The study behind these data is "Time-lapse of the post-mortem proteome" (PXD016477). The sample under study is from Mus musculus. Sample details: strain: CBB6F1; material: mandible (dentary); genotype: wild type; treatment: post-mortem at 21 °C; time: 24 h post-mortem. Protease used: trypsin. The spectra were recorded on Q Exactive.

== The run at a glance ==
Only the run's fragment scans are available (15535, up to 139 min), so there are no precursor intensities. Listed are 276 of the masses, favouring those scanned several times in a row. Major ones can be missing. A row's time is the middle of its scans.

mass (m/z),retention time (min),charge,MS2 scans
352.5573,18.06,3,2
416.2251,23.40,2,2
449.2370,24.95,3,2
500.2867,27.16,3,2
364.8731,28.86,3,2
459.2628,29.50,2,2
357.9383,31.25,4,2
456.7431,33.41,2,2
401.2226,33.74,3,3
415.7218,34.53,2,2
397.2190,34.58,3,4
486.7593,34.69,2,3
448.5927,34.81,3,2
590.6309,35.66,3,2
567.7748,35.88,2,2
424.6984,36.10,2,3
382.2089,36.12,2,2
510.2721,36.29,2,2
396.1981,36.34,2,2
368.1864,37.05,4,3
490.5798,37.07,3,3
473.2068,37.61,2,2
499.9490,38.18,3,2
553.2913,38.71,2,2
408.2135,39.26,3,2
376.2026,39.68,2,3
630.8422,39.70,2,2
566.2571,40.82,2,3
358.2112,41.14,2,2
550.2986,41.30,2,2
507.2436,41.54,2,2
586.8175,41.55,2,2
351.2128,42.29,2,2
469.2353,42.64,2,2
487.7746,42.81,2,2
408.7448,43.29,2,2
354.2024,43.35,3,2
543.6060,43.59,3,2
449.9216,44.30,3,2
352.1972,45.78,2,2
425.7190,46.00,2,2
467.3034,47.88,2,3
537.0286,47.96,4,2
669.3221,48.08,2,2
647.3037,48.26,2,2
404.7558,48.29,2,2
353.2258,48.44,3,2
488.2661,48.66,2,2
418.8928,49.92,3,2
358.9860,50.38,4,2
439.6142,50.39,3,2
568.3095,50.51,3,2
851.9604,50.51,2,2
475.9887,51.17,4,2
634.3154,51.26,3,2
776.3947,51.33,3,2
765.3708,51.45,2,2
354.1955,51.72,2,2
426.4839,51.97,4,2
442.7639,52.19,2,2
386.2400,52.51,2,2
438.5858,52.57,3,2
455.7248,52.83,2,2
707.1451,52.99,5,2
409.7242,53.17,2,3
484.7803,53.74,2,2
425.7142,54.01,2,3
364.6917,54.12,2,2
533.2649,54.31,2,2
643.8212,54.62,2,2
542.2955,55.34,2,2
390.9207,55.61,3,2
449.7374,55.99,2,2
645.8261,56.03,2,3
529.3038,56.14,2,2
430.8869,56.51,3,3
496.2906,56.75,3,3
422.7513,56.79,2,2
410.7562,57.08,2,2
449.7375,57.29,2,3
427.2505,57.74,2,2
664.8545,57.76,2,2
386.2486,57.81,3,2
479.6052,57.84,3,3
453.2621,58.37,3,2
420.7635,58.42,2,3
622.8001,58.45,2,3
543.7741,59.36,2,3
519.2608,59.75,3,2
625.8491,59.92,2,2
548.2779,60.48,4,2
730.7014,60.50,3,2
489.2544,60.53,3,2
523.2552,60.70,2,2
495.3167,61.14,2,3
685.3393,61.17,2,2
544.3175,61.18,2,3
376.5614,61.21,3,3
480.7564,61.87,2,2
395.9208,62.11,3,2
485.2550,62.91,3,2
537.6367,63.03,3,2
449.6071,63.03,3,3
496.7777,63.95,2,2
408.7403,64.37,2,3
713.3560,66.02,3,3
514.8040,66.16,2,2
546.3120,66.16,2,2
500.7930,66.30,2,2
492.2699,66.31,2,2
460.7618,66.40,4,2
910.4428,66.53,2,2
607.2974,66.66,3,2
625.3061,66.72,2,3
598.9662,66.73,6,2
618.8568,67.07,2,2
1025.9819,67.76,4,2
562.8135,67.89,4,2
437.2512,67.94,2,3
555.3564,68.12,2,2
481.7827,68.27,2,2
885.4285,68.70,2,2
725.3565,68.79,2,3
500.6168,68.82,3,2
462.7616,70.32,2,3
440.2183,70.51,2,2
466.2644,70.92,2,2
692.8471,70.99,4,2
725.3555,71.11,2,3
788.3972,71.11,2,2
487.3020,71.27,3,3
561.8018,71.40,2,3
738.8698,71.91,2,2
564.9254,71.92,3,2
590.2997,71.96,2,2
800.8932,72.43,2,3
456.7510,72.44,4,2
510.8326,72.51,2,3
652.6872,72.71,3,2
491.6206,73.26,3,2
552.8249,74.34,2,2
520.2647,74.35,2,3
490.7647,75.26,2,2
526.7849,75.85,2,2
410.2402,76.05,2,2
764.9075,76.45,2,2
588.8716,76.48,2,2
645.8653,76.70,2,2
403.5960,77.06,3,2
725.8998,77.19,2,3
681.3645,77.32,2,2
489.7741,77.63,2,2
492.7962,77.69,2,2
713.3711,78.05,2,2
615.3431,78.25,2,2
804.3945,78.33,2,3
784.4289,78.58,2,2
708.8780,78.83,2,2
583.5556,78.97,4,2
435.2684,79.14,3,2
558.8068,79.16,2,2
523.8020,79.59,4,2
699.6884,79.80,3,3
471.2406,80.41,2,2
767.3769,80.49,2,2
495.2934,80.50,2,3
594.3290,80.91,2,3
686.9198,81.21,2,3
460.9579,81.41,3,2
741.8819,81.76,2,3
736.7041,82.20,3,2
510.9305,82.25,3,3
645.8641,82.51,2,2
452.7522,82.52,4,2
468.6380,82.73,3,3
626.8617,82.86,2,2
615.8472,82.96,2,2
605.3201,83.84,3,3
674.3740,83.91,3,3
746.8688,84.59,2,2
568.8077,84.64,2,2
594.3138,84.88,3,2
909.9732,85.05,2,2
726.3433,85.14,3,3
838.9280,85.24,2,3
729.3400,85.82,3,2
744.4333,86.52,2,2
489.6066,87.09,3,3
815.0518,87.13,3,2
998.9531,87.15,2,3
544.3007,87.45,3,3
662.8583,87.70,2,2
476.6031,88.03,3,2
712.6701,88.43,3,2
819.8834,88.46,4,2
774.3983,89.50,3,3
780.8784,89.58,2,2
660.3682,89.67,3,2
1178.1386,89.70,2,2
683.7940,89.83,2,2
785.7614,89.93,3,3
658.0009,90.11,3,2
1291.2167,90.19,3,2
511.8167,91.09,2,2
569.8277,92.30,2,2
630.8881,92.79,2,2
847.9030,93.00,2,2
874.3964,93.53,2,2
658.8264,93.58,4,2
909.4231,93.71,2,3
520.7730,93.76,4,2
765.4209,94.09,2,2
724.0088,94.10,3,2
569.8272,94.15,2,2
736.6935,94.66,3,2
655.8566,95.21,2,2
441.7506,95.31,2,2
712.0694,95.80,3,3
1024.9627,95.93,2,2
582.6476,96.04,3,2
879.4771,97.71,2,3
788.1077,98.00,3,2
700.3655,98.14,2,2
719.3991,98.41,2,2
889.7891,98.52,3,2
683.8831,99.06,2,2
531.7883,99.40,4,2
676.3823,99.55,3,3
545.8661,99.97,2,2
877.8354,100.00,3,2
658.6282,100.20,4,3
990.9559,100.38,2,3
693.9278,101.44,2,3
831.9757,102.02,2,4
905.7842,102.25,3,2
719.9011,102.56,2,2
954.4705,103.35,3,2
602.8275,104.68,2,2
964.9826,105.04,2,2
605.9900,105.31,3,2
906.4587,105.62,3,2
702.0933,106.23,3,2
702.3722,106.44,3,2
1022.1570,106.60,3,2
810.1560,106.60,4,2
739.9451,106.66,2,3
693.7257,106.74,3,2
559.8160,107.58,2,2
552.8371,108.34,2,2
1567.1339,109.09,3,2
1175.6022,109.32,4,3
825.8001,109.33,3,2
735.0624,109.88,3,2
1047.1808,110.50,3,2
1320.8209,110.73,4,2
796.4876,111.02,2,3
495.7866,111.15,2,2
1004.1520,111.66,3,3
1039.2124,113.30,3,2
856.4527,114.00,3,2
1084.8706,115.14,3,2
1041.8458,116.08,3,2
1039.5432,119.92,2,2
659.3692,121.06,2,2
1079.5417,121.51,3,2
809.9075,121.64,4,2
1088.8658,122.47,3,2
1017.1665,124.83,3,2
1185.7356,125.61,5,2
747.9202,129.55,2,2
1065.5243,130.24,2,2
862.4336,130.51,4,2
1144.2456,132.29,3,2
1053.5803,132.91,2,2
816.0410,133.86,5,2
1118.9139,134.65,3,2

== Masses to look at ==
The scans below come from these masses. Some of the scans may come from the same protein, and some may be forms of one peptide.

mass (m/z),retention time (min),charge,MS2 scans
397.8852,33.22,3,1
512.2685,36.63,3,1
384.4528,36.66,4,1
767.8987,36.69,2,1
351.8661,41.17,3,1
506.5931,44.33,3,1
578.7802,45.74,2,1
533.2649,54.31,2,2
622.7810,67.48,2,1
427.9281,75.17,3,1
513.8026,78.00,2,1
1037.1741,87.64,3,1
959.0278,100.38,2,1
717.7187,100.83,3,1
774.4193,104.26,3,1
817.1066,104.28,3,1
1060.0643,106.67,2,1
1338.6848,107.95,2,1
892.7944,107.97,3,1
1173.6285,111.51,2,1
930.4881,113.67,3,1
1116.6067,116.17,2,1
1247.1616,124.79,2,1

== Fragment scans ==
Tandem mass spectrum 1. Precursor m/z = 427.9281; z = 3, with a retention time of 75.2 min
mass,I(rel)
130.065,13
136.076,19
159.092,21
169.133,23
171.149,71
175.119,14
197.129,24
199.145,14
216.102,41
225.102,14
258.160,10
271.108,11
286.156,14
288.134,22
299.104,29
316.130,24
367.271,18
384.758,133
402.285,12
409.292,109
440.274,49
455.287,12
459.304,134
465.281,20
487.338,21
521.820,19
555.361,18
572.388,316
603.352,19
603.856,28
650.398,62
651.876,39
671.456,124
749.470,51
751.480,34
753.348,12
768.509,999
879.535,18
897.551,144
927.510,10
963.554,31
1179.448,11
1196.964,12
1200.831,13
Annotated peaks:
| m/z | ion |
|---|---|
| 175.119 | y1+ |
| 402.285 | y3+ |
| 459.304 | y4+ |
| 572.388 | y5+ |
| 671.456 | y6+ |
| 768.509 | y7+ |
| 384.758 | y7++ |
| 897.551 | y8+ |
| 199.145 | b2+ |
| 555.361 | y5-NH3+ |
| 751.480 | y7-NH3+ |
| 879.535 | y8-H2O+ |
| 440.274 | y8-H2O++ |
| 171.149 | a2+ |
| 169.133 | int PV-CO |
| 197.129 | int PV |
| 258.160 | int VW-CO |
| 286.156 | int VW |
| 288.134 | int WE-CO |
| 316.130 | int WE |
| 159.092 | imm. W |
Candidates: {"VVWEPVLGKVR": 0.99}
Protein: Collagen alpha-1(XII) chain (Col12a1, Q60847)

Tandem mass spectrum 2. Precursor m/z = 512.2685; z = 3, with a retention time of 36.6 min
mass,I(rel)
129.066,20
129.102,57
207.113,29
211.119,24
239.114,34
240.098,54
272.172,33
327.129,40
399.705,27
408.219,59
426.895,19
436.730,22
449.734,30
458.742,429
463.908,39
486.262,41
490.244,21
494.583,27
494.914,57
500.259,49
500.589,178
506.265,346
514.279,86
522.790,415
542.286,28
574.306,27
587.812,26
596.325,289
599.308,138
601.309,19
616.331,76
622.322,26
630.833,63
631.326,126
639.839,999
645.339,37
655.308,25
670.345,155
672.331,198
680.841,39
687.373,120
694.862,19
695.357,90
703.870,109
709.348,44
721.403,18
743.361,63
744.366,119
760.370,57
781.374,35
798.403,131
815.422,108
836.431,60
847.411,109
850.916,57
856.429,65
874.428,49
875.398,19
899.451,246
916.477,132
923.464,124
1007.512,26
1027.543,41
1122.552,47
Annotated peaks:
| m/z | ion |
|---|---|
| 272.172 | y2+ |
| 616.331 | y5+ |
| 687.373 | y6+ |
| 408.219 | y7++ |
| 916.477 | y8+ |
| 458.742 | y8++ |
| 522.790 | y9++ |
| 596.325 | y10++ |
| 639.839 | y11++ |
| 426.895 | y11+++ |
| 703.870 | y12++ |
| 680.841 | b12++ |
| 542.286 | y4-NH3+ |
| 599.308 | y5-NH3+ |
| 670.345 | y6-NH3+ |
| 798.403 | y7-NH3+ |
| 399.705 | y7-NH3++ |
| 899.451 | y8-NH3+ |
| 449.734 | y8-H2O++ |
| 1027.543 | y9-NH3+ |
| 514.279 | y9-NH3++ |
| 587.812 | y10-NH3++ |
| 630.833 | y11-H2O++ |
| 631.326 | y11-NH3++ |
| 694.862 | y12-H2O++ |
| 695.357 | y12-NH3++ |
| 239.114 | b2-H2O+ |
| 240.098 | b2-NH3+ |
| 327.129 | b3-NH3+ |
| 601.309 | b5-H2O+ |
| 672.331 | b12-NH3++ |
| 506.265 | precursor-H2O+++ |
| 129.066 | int AG |
Candidates: {"QQSFKTQAGMRPR": 0.99}
Protein: Collagen alpha-1(XII) chain (Col12a1, Q60847)

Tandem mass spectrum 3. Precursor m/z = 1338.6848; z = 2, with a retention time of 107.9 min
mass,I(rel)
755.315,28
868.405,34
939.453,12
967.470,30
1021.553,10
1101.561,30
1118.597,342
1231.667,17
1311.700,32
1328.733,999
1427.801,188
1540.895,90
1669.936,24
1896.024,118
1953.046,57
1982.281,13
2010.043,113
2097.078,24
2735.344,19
Annotated peaks:
| m/z | ion |
|---|---|
| 1021.553 | y9+ |
| 1118.597 | y10+ |
| 1231.667 | y11+ |
| 1328.733 | y12+ |
| 1427.801 | y13+ |
| 1540.895 | y14+ |
| 1669.936 | y15+ |
| 1896.024 | y17+ |
| 1953.046 | y18+ |
| 2010.043 | y19+ |
| 2097.078 | y20+ |
| 1101.561 | y10-NH3+ |
| 1311.700 | y12-NH3+ |
Candidates: {"FYAPTSGGPEELVPIPGNTNYAILR": 0.90}
Protein: Collagen alpha-1(XII) chain (Col12a1, Q60847)

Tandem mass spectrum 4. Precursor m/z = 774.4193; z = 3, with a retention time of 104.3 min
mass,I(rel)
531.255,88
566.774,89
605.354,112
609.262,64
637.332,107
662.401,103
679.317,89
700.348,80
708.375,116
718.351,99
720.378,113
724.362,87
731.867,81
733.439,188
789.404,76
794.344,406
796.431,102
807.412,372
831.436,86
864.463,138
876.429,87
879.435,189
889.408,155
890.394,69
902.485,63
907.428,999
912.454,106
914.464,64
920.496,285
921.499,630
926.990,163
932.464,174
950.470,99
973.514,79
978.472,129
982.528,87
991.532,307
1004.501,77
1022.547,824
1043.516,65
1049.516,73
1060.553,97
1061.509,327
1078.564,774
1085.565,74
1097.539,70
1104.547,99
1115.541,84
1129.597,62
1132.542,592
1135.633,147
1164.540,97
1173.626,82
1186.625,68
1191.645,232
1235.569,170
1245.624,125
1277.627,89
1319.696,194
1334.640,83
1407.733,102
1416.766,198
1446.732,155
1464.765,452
Annotated peaks:
| m/z | ion |
|---|---|
| 662.401 | y5+ |
| 733.439 | y6+ |
| 921.499 | y8+ |
| 1022.547 | y9+ |
| 1135.633 | y10+ |
| 1407.733 | y13+ |
| 1464.765 | y14+ |
| 926.990 | y17++ |
| 1085.565 | b11+ |
| 1186.625 | b12+ |
Candidates: {"AVANLPYKGGNTLTGMALNFIR": 0.90}
Protein: Collagen alpha-1(XII) chain (Col12a1, Q60847)

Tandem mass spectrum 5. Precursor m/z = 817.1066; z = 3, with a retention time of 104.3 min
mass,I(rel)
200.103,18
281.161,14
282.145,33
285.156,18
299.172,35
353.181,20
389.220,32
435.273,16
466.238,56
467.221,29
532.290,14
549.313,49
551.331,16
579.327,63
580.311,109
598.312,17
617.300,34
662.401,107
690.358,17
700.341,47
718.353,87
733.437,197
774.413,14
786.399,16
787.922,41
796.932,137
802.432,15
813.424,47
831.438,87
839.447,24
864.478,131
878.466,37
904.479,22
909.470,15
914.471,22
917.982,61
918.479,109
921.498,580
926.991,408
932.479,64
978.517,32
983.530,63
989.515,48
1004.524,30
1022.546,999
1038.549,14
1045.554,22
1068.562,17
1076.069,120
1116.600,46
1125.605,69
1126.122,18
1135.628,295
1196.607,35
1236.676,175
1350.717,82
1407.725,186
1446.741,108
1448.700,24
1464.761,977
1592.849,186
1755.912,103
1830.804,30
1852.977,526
Against scan 4, the neutral mass is about 128.06 Da heavier. Shared peaks include scan 4's y5+, y6+, y8+, y9+, y10+, y13+, y14+ and y17++.
Annotated peaks:
| m/z | ion |
|---|---|
| 435.273 | y3+ |
| 549.313 | y4+ |
| 662.401 | y5+ |
| 733.437 | y6+ |
| 864.478 | y7+ |
| 921.498 | y8+ |
| 1022.546 | y9+ |
| 1135.628 | y10+ |
| 1236.676 | y11+ |
| 1350.717 | y12+ |
| 1407.725 | y13+ |
| 1464.761 | y14+ |
| 1592.849 | y15+ |
| 796.932 | y15++ |
| 1755.912 | y16+ |
| 878.466 | y16++ |
| 1852.977 | y17+ |
| 926.991 | y17++ |
| 983.530 | y18++ |
| 1076.069 | y20++ |
| 1125.605 | y21++ |
| 200.103 | b2+ |
| 299.172 | b3+ |
| 532.290 | y4-NH3+ |
| 904.479 | y8-NH3+ |
| 1004.524 | y9-H2O+ |
| 1446.741 | y14-H2O+ |
| 787.922 | y15-H2O++ |
| 917.982 | y17-H2O++ |
| 918.479 | y17-NH3++ |
| 1116.600 | y21-H2O++ |
| 281.161 | b3-H2O+ |
| 282.145 | b3-NH3+ |
| 353.181 | b4-NH3+ |
| 466.238 | b5-H2O+ |
| 467.221 | b5-NH3+ |
| 579.327 | b6-H2O+ |
| 580.311 | b6-NH3+ |
| 839.447 | b8-H2O+ |
| 1196.607 | b12-NH3+ |
| 598.312 | b12-H2O++ |
| 285.156 | int VAN |
| 389.220 | int PYK |
| 617.300 | int PYKGGN |
Candidates: {"QAVANLPYKGGNTLTGMALNFIR": 0.99}
Protein: Collagen alpha-1(XII) chain (Col12a1, Q60847)

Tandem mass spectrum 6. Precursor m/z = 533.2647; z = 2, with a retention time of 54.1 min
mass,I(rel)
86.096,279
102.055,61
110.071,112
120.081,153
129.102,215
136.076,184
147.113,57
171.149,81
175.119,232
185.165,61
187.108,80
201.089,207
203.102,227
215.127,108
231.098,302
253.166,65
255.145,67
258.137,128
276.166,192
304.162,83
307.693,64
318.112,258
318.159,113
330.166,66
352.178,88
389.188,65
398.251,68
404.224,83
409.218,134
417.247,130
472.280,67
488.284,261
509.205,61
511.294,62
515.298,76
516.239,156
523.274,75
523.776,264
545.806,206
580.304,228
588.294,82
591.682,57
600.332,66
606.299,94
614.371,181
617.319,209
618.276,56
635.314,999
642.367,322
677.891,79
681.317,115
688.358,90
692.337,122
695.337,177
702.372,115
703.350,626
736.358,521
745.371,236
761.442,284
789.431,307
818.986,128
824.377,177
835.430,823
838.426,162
Annotated peaks:
| m/z | ion |
|---|---|
| 175.119 | y1+ |
| 409.218 | y3+ |
| 635.314 | y5+ |
| 318.159 | y5++ |
| 736.358 | y6+ |
| 835.430 | y7+ |
| 231.098 | b2+ |
| 330.166 | b3+ |
| 203.102 | a2+ |
| 102.055 | imm. E |
| 120.081 | imm. F |
Candidates: {"TEVTPESFR": 0.98}
Protein: Collagen alpha-1(XII) chain (Col12a1, Q60847)

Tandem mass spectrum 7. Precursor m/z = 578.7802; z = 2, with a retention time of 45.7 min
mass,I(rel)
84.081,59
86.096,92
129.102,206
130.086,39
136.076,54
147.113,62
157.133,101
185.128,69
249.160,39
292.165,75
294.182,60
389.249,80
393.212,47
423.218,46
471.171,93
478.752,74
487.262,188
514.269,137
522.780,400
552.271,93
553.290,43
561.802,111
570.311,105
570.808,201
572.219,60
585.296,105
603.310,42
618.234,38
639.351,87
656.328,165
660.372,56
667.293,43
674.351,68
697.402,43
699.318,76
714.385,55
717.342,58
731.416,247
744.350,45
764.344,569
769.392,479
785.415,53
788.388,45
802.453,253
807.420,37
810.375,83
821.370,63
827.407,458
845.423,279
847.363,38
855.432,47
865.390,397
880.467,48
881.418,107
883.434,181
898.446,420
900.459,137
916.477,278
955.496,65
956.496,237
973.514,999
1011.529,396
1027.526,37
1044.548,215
Annotated peaks:
| m/z | ion |
|---|---|
| 147.113 | y1+ |
| 294.182 | y2+ |
| 423.218 | y3+ |
| 552.271 | y4+ |
| 667.293 | y5+ |
| 764.344 | y6+ |
| 865.390 | y7+ |
| 292.165 | b2+ |
| 393.212 | b3+ |
| 129.102 | y1-H2O+ |
| 130.086 | y1-NH3+ |
| 84.081 | imm. K-NH3 |
| 136.076 | imm. Y |
Candidates: {"YKTPDEEFK": 0.99}
Protein: Collagen alpha-1(XII) chain (Col12a1, Q60847)

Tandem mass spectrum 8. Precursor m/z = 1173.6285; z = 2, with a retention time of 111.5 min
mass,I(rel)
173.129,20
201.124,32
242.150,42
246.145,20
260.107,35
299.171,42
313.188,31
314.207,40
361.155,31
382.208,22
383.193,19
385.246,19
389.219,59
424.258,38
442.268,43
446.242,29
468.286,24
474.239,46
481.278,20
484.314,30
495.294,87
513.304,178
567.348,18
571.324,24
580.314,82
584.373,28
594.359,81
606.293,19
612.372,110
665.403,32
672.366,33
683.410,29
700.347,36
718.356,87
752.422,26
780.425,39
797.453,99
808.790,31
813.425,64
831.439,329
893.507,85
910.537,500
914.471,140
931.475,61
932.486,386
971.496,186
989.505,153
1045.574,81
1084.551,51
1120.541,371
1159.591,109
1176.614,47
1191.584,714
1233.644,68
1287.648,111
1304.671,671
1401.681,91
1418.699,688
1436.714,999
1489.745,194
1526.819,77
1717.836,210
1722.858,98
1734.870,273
Annotated peaks:
| m/z | ion |
|---|---|
| 246.145 | y2+ |
| 606.293 | y6+ |
| 1176.614 | y12+ |
| 1436.714 | y14+ |
| 201.124 | b2+ |
| 314.207 | b3+ |
| 442.268 | b4+ |
| 513.304 | b5+ |
| 612.372 | b6+ |
| 683.410 | b7+ |
| 797.453 | b8+ |
| 910.537 | b9+ |
| 299.171 | y3-H2O+ |
| 424.258 | b4-H2O+ |
| 495.294 | b5-H2O+ |
| 594.359 | b6-H2O+ |
| 665.403 | b7-H2O+ |
| 780.425 | b8-NH3+ |
| 893.507 | b9-NH3+ |
| 173.129 | a2+ |
| 242.150 | int LQ |
| 260.107 | int GMA |
| 313.188 | int LQA |
| 361.155 | int TGMA |
| 389.219 | int PYK |
| 446.242 | int PYKG |
Candidates: {"SLLQAVANLPYKGGNTLTGMALN": 0.99}
Protein: Collagen alpha-1(XII) chain (Col12a1, Q60847)

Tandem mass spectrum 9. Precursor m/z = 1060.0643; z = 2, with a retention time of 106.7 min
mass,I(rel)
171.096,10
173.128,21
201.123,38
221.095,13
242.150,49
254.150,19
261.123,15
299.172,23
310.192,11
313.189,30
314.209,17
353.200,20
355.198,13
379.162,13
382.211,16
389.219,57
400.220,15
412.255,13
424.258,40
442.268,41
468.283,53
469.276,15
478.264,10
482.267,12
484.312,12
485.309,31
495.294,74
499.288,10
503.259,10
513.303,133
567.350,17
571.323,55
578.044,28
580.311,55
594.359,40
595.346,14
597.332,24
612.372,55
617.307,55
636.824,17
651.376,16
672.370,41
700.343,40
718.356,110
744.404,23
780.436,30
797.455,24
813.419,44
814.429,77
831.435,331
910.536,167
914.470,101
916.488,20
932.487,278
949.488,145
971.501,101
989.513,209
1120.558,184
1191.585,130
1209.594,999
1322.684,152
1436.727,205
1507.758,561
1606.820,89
Against scan 8, this peptide measures about 227.13 Da lighter. The peaks in common include that scan's b2+, b3+, b4+, b5+, b6+, b8+ and b9+. Shifted by that mass: scan 8's y6+ to 379.162 (y4+ here), y12+ to 949.488 (y10+ here), y14+ to 1209.594 (y12+ here).
Annotated peaks:
| m/z | ion |
|---|---|
| 221.095 | y2+ |
| 379.162 | y4+ |
| 949.488 | y10+ |
| 1209.594 | y12+ |
| 1322.684 | y13+ |
| 1436.727 | y14+ |
| 1507.758 | y15+ |
| 1606.820 | y16+ |
| 201.123 | b2+ |
| 314.209 | b3+ |
| 442.268 | b4+ |
| 513.303 | b5+ |
| 612.372 | b6+ |
| 797.455 | b8+ |
| 910.536 | b9+ |
| 814.429 | b16++ |
| 1191.585 | y12-H2O+ |
| 424.258 | b4-H2O+ |
| 495.294 | b5-H2O+ |
| 594.359 | b6-H2O+ |
| 595.346 | b6-NH3+ |
| 780.436 | b8-NH3+ |
| 173.128 | a2+ |
| 485.309 | a5+ |
| 242.150 | int LQ |
| 261.123 | int PY |
| 299.172 | int QAV |
| 313.189 | int LQA |
| 389.219 | int PYK |
| 412.255 | int LQAV |
| 503.259 | int PYKGG |
| 617.307 | int PYKGGN |
Candidates: {"SLLQAVANLPYKGGNTLTGMA": 0.99}
Protein: Collagen alpha-1(XII) chain (Col12a1, Q60847)

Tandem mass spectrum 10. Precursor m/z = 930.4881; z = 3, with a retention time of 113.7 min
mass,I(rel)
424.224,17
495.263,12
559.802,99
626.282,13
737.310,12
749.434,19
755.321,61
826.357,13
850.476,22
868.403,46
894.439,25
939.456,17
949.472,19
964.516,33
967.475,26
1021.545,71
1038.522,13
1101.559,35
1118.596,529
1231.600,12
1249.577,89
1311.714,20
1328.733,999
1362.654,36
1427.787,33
Compared with scan 3, this peptide measures about 113.09 Da heavier. Shared peaks include scan 3's y9+, y10+, y12+ and y13+.
Annotated peaks:
| m/z | ion |
|---|---|
| 749.434 | y6+ |
| 850.476 | y7+ |
| 964.516 | y8+ |
| 1021.545 | y9+ |
| 1118.596 | y10+ |
| 559.802 | y10++ |
| 1328.733 | y12+ |
| 1427.787 | y13+ |
| 424.224 | b3+ |
| 495.263 | b4+ |
| 894.439 | b9+ |
| 1249.577 | b12+ |
| 1362.654 | b13+ |
| 1101.559 | y10-NH3+ |
| 1311.714 | y12-NH3+ |
Candidates: {"LFYAPTSGGPEELVPIPGNTNYAILR": 0.90}
Protein: Collagen alpha-1(XII) chain (Col12a1, Q60847)

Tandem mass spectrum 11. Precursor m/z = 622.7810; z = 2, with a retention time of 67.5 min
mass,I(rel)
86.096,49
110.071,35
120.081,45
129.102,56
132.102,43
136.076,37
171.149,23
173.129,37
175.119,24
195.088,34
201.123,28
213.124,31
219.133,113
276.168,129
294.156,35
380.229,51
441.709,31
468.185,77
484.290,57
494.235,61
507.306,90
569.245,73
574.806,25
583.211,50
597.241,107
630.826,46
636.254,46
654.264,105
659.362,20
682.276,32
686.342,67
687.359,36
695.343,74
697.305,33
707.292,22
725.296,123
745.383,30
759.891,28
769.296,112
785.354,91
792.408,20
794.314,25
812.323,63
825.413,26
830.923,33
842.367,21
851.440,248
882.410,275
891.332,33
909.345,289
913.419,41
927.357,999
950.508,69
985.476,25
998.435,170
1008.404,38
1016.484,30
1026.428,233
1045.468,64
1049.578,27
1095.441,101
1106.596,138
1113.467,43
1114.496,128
Annotated peaks:
| m/z | ion |
|---|---|
| 132.102 | y1+ |
| 219.133 | y2+ |
| 597.241 | b5+ |
| 654.264 | b6+ |
| 725.296 | b7+ |
| 812.323 | b8+ |
| 927.357 | b9+ |
| 1026.428 | b10+ |
| 1113.467 | b11+ |
| 201.123 | y2-H2O+ |
| 441.709 | y9-H2O++ |
| 636.254 | b6-H2O+ |
| 707.292 | b7-H2O+ |
| 794.314 | b8-H2O+ |
| 909.345 | b9-H2O+ |
| 1008.404 | b10-H2O+ |
| 1095.441 | b11-H2O+ |
| 569.245 | a5+ |
| 697.305 | a7+ |
| 998.435 | a10+ |
| 195.088 | int HG |
| 86.096 | imm. L/I |
| 110.071 | imm. H |
Candidates: {"GTWDHGASDVSL": 0.99}
Protein: Collagen alpha-1(XII) chain (Col12a1, Q60847)

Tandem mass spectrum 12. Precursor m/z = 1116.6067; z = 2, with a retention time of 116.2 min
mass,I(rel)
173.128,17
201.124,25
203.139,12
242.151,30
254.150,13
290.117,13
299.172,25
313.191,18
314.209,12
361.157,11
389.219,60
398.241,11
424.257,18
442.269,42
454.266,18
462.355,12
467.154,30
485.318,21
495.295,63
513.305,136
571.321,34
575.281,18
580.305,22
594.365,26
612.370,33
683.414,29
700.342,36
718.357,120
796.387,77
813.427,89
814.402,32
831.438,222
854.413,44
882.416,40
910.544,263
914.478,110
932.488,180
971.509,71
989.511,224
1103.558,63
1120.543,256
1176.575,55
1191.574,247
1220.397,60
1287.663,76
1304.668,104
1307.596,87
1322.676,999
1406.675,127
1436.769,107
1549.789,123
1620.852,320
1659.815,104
Relative to scan 9, the neutral mass is about 113.08 Da heavier. Recurring here: scan 9's b2+, b3+, b4+, b5+, b6+ and b9+. Moved by the same mass: that scan's y12+ to 1322.676 (y13+ here), y14+ to 1549.789 (y15+ here), y15+ to 1620.852 (y16+ here).
Annotated peaks:
| m/z | ion |
|---|---|
| 203.139 | y2+ |
| 1322.676 | y13+ |
| 1549.789 | y15+ |
| 1620.852 | y16+ |
| 201.124 | b2+ |
| 314.209 | b3+ |
| 442.269 | b4+ |
| 513.305 | b5+ |
| 612.370 | b6+ |
| 683.414 | b7+ |
| 910.544 | b9+ |
| 1304.668 | y13-H2O+ |
| 424.257 | b4-H2O+ |
| 495.295 | b5-H2O+ |
| 594.365 | b6-H2O+ |
| 173.128 | a2+ |
| 242.151 | int LQ |
| 290.117 | int TGM |
| 299.172 | int QAV |
| 313.191 | int LQA |
| 361.157 | int TGMA |
| 389.219 | int PYK |
| 398.241 | int VANL |
Candidates: {"SLLQAVANLPYKGGNTLTGMAL": 0.90}
Protein: Collagen alpha-1(XII) chain (Col12a1, Q60847)

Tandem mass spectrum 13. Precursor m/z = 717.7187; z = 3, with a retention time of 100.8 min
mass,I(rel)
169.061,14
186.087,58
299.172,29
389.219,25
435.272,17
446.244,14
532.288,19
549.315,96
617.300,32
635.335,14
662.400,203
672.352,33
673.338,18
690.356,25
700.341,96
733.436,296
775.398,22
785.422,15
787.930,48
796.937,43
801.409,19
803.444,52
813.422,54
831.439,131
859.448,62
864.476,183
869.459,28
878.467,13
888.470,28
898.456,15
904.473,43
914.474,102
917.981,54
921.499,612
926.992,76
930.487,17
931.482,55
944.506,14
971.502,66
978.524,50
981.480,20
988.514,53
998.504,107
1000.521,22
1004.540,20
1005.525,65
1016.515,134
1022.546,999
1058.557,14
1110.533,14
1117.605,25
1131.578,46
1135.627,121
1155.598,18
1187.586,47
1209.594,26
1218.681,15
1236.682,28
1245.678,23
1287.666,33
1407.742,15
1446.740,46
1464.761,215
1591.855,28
Relative to scan 4, this peptide measures about 170.10 Da lighter. Recurring here: that scan's y5+, y6+, y8+, y9+, y10+, y13+, y14+ and y17++. Shifted by that mass: that scan's b12+ to 1016.515 (b10+ here).
Annotated peaks:
| m/z | ion |
|---|---|
| 435.272 | y3+ |
| 549.315 | y4+ |
| 662.400 | y5+ |
| 733.436 | y6+ |
| 864.476 | y7+ |
| 921.499 | y8+ |
| 1022.546 | y9+ |
| 1135.627 | y10+ |
| 1236.682 | y11+ |
| 1407.742 | y13+ |
| 1464.761 | y14+ |
| 796.937 | y15++ |
| 878.467 | y16++ |
| 926.992 | y17++ |
| 186.087 | b2+ |
| 299.172 | b3+ |
| 1016.515 | b10+ |
| 1287.666 | b13+ |
| 532.288 | y4-NH3+ |
| 904.473 | y8-NH3+ |
| 1004.540 | y9-H2O+ |
| 1005.525 | y9-NH3+ |
| 787.930 | y15-H2O++ |
| 869.459 | y16-H2O++ |
| 917.981 | y17-H2O++ |
| 169.061 | b2-NH3+ |
| 998.504 | b10-H2O+ |
| 635.335 | b13-H2O++ |
| 389.219 | int PYK |
Candidates: {"ANLPYKGGNTLTGMALNFIR": 0.99}
Protein: Collagen alpha-1(XII) chain (Col12a1, Q60847)

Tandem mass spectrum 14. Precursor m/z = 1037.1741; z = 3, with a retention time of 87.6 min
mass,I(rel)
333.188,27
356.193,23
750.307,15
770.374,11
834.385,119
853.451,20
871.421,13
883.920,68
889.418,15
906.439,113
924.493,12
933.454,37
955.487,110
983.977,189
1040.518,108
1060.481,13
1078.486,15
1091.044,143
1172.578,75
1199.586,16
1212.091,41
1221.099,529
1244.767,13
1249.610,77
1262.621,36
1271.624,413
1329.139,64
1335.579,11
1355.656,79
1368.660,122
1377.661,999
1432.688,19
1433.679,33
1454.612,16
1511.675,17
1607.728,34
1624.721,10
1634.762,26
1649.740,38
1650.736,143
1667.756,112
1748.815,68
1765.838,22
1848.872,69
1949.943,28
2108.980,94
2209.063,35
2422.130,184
Annotated peaks:
| m/z | ion |
|---|---|
| 333.188 | y3+ |
| 906.439 | y9+ |
| 1078.486 | y11+ |
| 1667.756 | y16+ |
| 834.385 | y16++ |
| 883.920 | y17++ |
| 933.454 | y18++ |
| 983.977 | y19++ |
| 1040.518 | y20++ |
| 1091.044 | y21++ |
| 1172.578 | y22++ |
| 1221.099 | y23++ |
| 1271.624 | y24++ |
| 1329.139 | y25++ |
| 1377.661 | y26++ |
| 356.193 | b3+ |
| 889.418 | y9-NH3+ |
| 1060.481 | y11-H2O+ |
| 1454.612 | y14-NH3+ |
| 1649.740 | y16-H2O+ |
| 1650.736 | y16-NH3+ |
| 1748.815 | y17-H2O+ |
| 1848.872 | y18-NH3+ |
| 1212.091 | y23-H2O++ |
| 1262.621 | y24-H2O++ |
| 1368.660 | y26-H2O++ |
| 1432.688 | y27-H2O++ |
Candidates: {"NLQPDTPYTITVVPVYTEGDGGRTSDTGR": 0.99}
Protein: Collagen alpha-1(XII) chain (Col12a1, Q60847)

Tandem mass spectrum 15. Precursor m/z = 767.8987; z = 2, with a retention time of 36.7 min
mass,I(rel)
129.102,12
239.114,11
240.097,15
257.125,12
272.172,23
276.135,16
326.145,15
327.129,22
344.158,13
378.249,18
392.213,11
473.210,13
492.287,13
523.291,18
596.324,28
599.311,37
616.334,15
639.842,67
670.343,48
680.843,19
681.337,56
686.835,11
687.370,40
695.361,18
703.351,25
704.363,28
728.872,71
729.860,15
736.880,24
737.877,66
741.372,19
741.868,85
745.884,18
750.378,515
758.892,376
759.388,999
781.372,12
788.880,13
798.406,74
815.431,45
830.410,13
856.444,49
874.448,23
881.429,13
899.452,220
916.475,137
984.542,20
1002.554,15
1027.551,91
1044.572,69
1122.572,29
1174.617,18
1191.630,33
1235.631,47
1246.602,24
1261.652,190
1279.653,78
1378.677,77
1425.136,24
Same neutral mass as scan 2, at another charge and at about the same time. Shared peaks include that scan's b12++, y2+, y5+, y6+, y8+, y10++ and y11++.
Annotated peaks:
| m/z | ion |
|---|---|
| 272.172 | y2+ |
| 616.334 | y5+ |
| 687.370 | y6+ |
| 815.431 | y7+ |
| 916.475 | y8+ |
| 1044.572 | y9+ |
| 1191.630 | y10+ |
| 596.324 | y10++ |
| 639.842 | y11++ |
| 257.125 | b2+ |
| 344.158 | b3+ |
| 680.843 | b12++ |
| 599.311 | y5-NH3+ |
| 670.343 | y6-NH3+ |
| 798.406 | y7-NH3+ |
| 899.452 | y8-NH3+ |
| 1027.551 | y9-NH3+ |
| 1174.617 | y10-NH3+ |
| 1261.652 | y11-NH3+ |
| 695.361 | y12-NH3++ |
| 239.114 | b2-H2O+ |
| 240.097 | b2-NH3+ |
| 326.145 | b3-H2O+ |
| 327.129 | b3-NH3+ |
| 473.210 | b4-H2O+ |
| 830.410 | b7-H2O+ |
| 1246.602 | b11-NH3+ |
| 758.892 | precursor-H2O++ |
| 759.388 | precursor-NH3++ |
Candidates: {"QQSFKTQAGMRPR": 0.99}
Protein: Collagen alpha-1(XII) chain (Col12a1, Q60847)

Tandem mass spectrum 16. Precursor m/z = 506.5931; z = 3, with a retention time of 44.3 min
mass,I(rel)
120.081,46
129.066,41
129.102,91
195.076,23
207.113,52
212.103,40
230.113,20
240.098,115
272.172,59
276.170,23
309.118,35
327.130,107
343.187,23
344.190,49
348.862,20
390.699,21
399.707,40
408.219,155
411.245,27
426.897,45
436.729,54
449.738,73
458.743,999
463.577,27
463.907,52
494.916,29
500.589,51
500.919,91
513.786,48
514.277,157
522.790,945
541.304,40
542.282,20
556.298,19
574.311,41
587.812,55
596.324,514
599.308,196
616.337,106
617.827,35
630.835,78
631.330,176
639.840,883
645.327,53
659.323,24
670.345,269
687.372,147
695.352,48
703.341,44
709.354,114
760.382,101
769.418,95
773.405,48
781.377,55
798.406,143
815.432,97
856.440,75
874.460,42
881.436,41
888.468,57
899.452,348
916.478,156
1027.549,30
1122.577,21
Relative to scan 15, this peptide measures about 17.03 Da lighter. The peaks in common include scan 15's y2+, y5+, y6+, y7+, y8+, y10++ and y11++. Moved by the same mass: scan 15's b2+ to 240.098, b3+ to 327.130.
Annotated peaks:
| m/z | ion |
|---|---|
| 272.172 | y2+ |
| 616.337 | y5+ |
| 687.372 | y6+ |
| 344.190 | y6++ |
| 815.432 | y7+ |
| 408.219 | y7++ |
| 916.478 | y8+ |
| 458.743 | y8++ |
| 522.790 | y9++ |
| 596.324 | y10++ |
| 639.840 | y11++ |
| 426.897 | y11+++ |
| 240.098 | b2+ |
| 327.130 | b3+ |
| 703.341 | b6+ |
| 411.245 | y3-NH3+ |
| 541.304 | y4-H2O+ |
| 542.282 | y4-NH3+ |
| 599.308 | y5-NH3+ |
| 670.345 | y6-NH3+ |
| 798.406 | y7-NH3+ |
| 399.707 | y7-NH3++ |
| 899.452 | y8-NH3+ |
| 449.738 | y8-H2O++ |
| 1027.549 | y9-NH3+ |
| 513.786 | y9-H2O++ |
| 514.277 | y9-NH3++ |
| 587.812 | y10-NH3++ |
| 630.835 | y11-H2O++ |
| 631.330 | y11-NH3++ |
| 695.352 | y12-NH3++ |
| 309.118 | b3-H2O+ |
| 212.103 | a2+ |
| 500.589 | precursor-H2O+++ |
| 500.919 | precursor-NH3+++ |
| 129.066 | int AG |
| 230.113 | int TQ |
| 276.170 | int FK |
| 120.081 | imm. F |
Candidates: {"(pyro)-QQSFKTQAGMRPR": 0.99}
Protein: Collagen alpha-1(XII) chain (Col12a1, Q60847)

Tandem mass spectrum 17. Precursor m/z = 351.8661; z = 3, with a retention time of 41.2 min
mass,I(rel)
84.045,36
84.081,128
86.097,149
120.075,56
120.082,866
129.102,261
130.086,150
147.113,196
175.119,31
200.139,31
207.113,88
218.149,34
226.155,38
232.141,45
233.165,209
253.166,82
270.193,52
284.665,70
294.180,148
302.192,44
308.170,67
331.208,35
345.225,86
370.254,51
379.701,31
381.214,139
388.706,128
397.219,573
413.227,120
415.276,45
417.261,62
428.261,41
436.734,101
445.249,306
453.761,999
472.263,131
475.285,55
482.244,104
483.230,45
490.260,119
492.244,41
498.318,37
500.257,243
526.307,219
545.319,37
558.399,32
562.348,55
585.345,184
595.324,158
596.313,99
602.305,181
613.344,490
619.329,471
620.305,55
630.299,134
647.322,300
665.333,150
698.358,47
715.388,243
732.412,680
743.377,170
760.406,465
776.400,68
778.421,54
Annotated peaks:
| m/z | ion |
|---|---|
| 147.113 | y1+ |
| 294.180 | y2+ |
| 381.214 | y3+ |
| 397.219 | y6++ |
| 453.761 | y7++ |
| 417.261 | b3+ |
| 545.319 | b4+ |
| 760.406 | b6+ |
| 129.102 | y1-H2O+ |
| 130.086 | y1-NH3+ |
| 492.244 | y4-NH3+ |
| 620.305 | y5-NH3+ |
| 776.400 | y6-NH3+ |
| 388.706 | y6-NH3++ |
| 445.249 | y7-NH3++ |
| 743.377 | b6-NH3+ |
| 233.165 | a2+ |
| 732.412 | a6+ |
| 270.193 | int IR |
| 413.227 | int RQQ |
| 500.257 | int RQQS |
| 526.307 | int IRQQ |
| 84.045 | imm. Q-NH3 |
| 84.081 | imm. K-NH3 |
| 86.097 | imm. L/I |
| 120.082 | imm. F |
Candidates: {"FIRQQSFK": 0.99}
Protein: Collagen alpha-1(XII) chain (Col12a1, Q60847)

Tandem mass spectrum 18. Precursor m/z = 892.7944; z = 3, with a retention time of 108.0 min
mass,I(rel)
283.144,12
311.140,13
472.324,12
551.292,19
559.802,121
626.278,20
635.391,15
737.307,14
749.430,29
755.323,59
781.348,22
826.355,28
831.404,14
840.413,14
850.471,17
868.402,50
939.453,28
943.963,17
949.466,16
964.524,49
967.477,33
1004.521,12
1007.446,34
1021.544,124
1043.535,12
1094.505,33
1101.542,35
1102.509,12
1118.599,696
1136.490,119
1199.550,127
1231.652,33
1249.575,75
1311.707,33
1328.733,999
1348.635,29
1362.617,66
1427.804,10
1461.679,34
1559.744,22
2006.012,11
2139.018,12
Same neutral mass as scan 3, at another charge and at about the same time. The peaks in common include that scan's y9+, y10+, y12+ and y13+.
Annotated peaks:
| m/z | ion |
|---|---|
| 472.324 | y4+ |
| 635.391 | y5+ |
| 749.430 | y6+ |
| 964.524 | y8+ |
| 1021.544 | y9+ |
| 1118.599 | y10+ |
| 559.802 | y10++ |
| 1328.733 | y12+ |
| 1427.804 | y13+ |
| 311.140 | b2+ |
| 781.348 | b8+ |
| 1007.446 | b10+ |
| 1136.490 | b11+ |
| 1249.575 | b12+ |
| 1348.635 | b13+ |
| 1004.521 | y9-NH3+ |
| 551.292 | y10-NH3++ |
| 1311.707 | y12-NH3+ |
| 283.144 | a2+ |
Candidates: {"FYAPTSGGPEELVPIPGNTNYAILR": 0.99}
Protein: Collagen alpha-1(XII) chain (Col12a1, Q60847)

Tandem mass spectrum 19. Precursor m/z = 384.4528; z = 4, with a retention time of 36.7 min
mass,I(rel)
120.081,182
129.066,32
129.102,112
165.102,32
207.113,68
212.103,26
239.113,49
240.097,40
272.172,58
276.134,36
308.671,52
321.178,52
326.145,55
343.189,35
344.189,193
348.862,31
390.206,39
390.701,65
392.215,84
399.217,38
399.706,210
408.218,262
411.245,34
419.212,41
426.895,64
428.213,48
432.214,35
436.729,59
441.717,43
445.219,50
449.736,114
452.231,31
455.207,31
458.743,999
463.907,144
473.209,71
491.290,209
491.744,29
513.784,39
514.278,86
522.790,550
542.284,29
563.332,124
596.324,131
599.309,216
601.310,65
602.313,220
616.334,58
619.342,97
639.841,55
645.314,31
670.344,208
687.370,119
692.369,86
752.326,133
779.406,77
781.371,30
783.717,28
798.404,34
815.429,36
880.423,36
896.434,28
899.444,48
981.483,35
The same neutral mass as scan 15, in a different charge state and at about the same time. Shared peaks include that scan's y2+, y5+, y6+, y7+, y10++ and y11++.
Annotated peaks:
| m/z | ion |
|---|---|
| 272.172 | y2+ |
| 616.334 | y5+ |
| 308.671 | y5++ |
| 687.370 | y6+ |
| 344.189 | y6++ |
| 815.429 | y7+ |
| 408.218 | y7++ |
| 458.743 | y8++ |
| 522.790 | y9++ |
| 348.862 | y9+++ |
| 596.324 | y10++ |
| 639.841 | y11++ |
| 426.895 | y11+++ |
| 411.245 | y3-NH3+ |
| 542.284 | y4-NH3+ |
| 599.309 | y5-NH3+ |
| 670.344 | y6-NH3+ |
| 798.404 | y7-NH3+ |
| 399.706 | y7-NH3++ |
| 899.444 | y8-NH3+ |
| 449.736 | y8-H2O++ |
| 513.784 | y9-H2O++ |
| 514.278 | y9-NH3++ |
| 239.113 | b2-H2O+ |
| 240.097 | b2-NH3+ |
| 326.145 | b3-H2O+ |
| 601.310 | b5-H2O+ |
| 129.066 | int AG |
| 120.081 | imm. F |
Candidates: {"QQSFKTQAGMRPR": 0.99}
Protein: Collagen alpha-1(XII) chain (Col12a1, Q60847)

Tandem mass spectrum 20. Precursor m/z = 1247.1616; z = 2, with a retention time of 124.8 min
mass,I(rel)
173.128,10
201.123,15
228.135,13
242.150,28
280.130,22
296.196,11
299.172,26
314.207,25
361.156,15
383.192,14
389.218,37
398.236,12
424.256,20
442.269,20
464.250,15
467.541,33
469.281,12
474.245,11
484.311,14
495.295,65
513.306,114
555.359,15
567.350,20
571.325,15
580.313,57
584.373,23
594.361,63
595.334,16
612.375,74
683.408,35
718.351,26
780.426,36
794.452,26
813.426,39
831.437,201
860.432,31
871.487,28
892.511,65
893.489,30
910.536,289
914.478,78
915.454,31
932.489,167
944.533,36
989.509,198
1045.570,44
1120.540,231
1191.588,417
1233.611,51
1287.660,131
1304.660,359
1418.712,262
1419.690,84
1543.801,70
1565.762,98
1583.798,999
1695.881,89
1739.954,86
Relative to scan 8, this peptide measures about 147.07 Da heavier. Recurring here: scan 8's b2+, b3+, b4+, b5+, b6+, b7+ and b9+. Shifted by that mass: scan 8's y14+ to 1583.798 (y15+ here).
Annotated peaks:
| m/z | ion |
|---|---|
| 280.130 | y2+ |
| 464.250 | y4+ |
| 1583.798 | y15+ |
| 201.123 | b2+ |
| 314.207 | b3+ |
| 442.269 | b4+ |
| 513.306 | b5+ |
| 612.375 | b6+ |
| 683.408 | b7+ |
| 910.536 | b9+ |
| 1120.540 | y11-H2O+ |
| 1565.762 | y15-H2O+ |
| 296.196 | b3-H2O+ |
| 424.256 | b4-H2O+ |
| 495.295 | b5-H2O+ |
| 594.361 | b6-H2O+ |
| 780.426 | b8-NH3+ |
| 173.128 | a2+ |
| 584.373 | a6+ |
| 228.135 | int NL |
| 242.150 | int LQ |
| 299.172 | int QAV |
| 361.156 | int TGMA |
| 389.218 | int PYK |
Candidates: {"SLLQAVANLPYKGGNTLTGMALNF": 0.90}
Protein: Collagen alpha-1(XII) chain (Col12a1, Q60847)

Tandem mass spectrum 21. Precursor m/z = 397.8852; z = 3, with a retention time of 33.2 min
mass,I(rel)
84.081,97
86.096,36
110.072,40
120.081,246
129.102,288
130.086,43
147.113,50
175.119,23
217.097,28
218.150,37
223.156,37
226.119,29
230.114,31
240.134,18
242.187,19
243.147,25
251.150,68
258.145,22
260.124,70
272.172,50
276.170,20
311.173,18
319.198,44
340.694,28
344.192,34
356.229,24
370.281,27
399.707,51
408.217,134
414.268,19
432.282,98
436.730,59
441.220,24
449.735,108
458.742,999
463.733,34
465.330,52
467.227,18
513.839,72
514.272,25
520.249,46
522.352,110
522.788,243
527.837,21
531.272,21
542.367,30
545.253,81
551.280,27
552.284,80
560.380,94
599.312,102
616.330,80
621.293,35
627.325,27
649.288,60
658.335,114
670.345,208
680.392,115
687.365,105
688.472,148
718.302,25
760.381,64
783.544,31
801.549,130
Relative to scan 19, the neutral mass is about 343.15 Da lighter. The peaks in common include that scan's y2+, y5+, y6+, y6++, y7++, y8++ and y9++.
Annotated peaks:
| m/z | ion |
|---|---|
| 175.119 | y1+ |
| 272.172 | y2+ |
| 616.330 | y5+ |
| 687.365 | y6+ |
| 344.192 | y6++ |
| 408.217 | y7++ |
| 458.742 | y8++ |
| 522.788 | y9++ |
| 276.170 | b2+ |
| 599.312 | y5-NH3+ |
| 670.345 | y6-NH3+ |
| 399.707 | y7-NH3++ |
| 449.735 | y8-H2O++ |
| 514.272 | y9-NH3++ |
| 230.114 | int TQ |
| 84.081 | imm. K-NH3 |
| 120.081 | imm. F |
Candidates: {"FKTQAGMRPR": 0.99}
Protein: Collagen alpha-1(XII) chain (Col12a1, Q60847)

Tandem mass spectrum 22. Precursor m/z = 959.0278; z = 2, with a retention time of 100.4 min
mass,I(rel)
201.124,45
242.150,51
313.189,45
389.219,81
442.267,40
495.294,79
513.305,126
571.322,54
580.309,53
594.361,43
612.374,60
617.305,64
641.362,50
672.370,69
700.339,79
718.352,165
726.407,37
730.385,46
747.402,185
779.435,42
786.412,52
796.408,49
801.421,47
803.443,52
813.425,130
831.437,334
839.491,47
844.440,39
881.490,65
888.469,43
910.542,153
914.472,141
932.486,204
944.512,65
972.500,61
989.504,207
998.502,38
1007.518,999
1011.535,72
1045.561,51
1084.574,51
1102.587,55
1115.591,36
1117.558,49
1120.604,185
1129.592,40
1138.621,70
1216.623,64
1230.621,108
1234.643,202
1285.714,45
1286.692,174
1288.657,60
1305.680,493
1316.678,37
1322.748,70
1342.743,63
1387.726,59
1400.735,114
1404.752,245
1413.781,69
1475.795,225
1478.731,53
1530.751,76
Relative to scan 9, this peptide measures about 202.07 Da lighter. Recurring here: that scan's b2+, b4+, b5+, b6+ and b9+. Shifted by that mass: scan 9's y10+ to 747.402 (y8+ here), y12+ to 1007.518 (y10+ here), y13+ to 1120.604 (y11+ here), y14+ to 1234.643 (y12+ here), y15+ to 1305.680 (y13+ here).
Annotated peaks:
| m/z | ion |
|---|---|
| 747.402 | y8+ |
| 1007.518 | y10+ |
| 1120.604 | y11+ |
| 1234.643 | y12+ |
| 1305.680 | y13+ |
| 1404.752 | y14+ |
| 1475.795 | y15+ |
| 201.124 | b2+ |
| 442.267 | b4+ |
| 513.305 | b5+ |
| 612.374 | b6+ |
| 910.542 | b9+ |
| 989.504 | y10-H2O+ |
| 1102.587 | y11-H2O+ |
| 1216.623 | y12-H2O+ |
| 1288.657 | y13-NH3+ |
| 1387.726 | y14-NH3+ |
| 495.294 | b5-H2O+ |
| 594.361 | b6-H2O+ |
| 779.435 | b8-H2O+ |
| 641.362 | b12-NH3++ |
| 242.150 | int LQ |
| 313.189 | int LQA |
| 389.219 | int PYK |
| 617.305 | int PYKGGN |
Candidates: {"SLLQAVANLPYKGGNTLTG": 0.90}
Protein: Collagen alpha-1(XII) chain (Col12a1, Q60847)

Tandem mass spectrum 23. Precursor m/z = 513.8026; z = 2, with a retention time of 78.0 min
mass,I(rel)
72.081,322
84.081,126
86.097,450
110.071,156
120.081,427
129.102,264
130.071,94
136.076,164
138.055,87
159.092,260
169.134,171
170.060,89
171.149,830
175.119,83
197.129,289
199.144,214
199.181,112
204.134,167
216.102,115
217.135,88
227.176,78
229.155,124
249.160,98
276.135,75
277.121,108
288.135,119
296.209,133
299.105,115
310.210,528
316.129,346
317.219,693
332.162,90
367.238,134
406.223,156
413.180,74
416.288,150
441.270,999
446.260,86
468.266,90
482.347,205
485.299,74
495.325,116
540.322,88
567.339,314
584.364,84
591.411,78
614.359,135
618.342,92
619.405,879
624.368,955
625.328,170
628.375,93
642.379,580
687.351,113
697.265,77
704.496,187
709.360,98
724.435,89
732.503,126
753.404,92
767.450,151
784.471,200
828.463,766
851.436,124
Relative to scan 1, this peptide measures about 255.17 Da lighter. The peaks in common include scan 1's b2+. Shifted by that mass: that scan's y4+ to 204.134 (y2+ here), y5+ to 317.219 (y3+ here), y6+ to 416.288 (y4+ here), y8+ to 642.379 (y6+ here).
Annotated peaks:
| m/z | ion |
|---|---|
| 204.134 | y2+ |
| 317.219 | y3+ |
| 416.288 | y4+ |
| 642.379 | y6+ |
| 828.463 | y7+ |
| 199.144 | b2+ |
| 129.102 | y1-H2O+ |
| 624.368 | y6-H2O+ |
| 406.223 | y7-NH3++ |
| 171.149 | a2+ |
| 310.210 | int PVL |
| 413.180 | int WEP |
| 72.081 | imm. V |
| 84.081 | imm. K-NH3 |
| 86.097 | imm. L/I |
| 159.092 | imm. W |
Candidates: {"VVWEPVLGK": 0.98}
Protein: Collagen alpha-1(XII) chain (Col12a1, Q60847)

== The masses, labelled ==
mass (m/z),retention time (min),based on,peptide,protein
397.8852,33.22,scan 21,FKTQAGMRPR,Col12a1
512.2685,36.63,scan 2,QQSFKTQAGMRPR,Col12a1
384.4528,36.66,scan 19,QQSFKTQAGMRPR,Col12a1
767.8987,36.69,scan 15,QQSFKTQAGMRPR,Col12a1
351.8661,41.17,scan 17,FIRQQSFK,Col12a1
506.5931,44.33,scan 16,(pyro)-QQSFKTQAGMRPR,Col12a1
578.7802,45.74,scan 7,YKTPDEEFK,Col12a1
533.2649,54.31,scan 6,TEVTPESFR,Col12a1
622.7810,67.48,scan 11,GTWDHGASDVSL,Col12a1
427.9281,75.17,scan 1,VVWEPVLGKVR,Col12a1
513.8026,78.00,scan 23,VVWEPVLGK,Col12a1
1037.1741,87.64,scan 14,NLQPDTPYTITVVPVYTEGDGGRTSDTGR,Col12a1
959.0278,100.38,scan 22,SLLQAVANLPYKGGNTLTG,Col12a1
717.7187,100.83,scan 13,ANLPYKGGNTLTGMALNFIR,Col12a1
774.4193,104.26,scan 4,AVANLPYKGGNTLTGMALNFIR,Col12a1
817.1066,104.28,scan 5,QAVANLPYKGGNTLTGMALNFIR,Col12a1
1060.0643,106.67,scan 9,SLLQAVANLPYKGGNTLTGMA,Col12a1
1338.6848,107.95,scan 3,FYAPTSGGPEELVPIPGNTNYAILR,Col12a1
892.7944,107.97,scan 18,FYAPTSGGPEELVPIPGNTNYAILR,Col12a1
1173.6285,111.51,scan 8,SLLQAVANLPYKGGNTLTGMALN,Col12a1
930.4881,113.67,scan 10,LFYAPTSGGPEELVPIPGNTNYAILR,Col12a1
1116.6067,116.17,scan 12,SLLQAVANLPYKGGNTLTGMAL,Col12a1
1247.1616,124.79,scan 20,SLLQAVANLPYKGGNTLTGMALNF,Col12a1

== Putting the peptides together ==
- Scans 1, 2, 3, 4, 5, 6, 7, 8, 9, 10, 11, 12, 13, 14, 15, 16, 17, 18, 19, 20, 21, 22 and 23: 19 peptides of Collagen alpha-1(XII) chain (Col12a1, Q60847). These scans cover residues 1261-1299, 1584-1594, 1600-1608, 1664-1684 and 1878-1932 of its 3120 residues.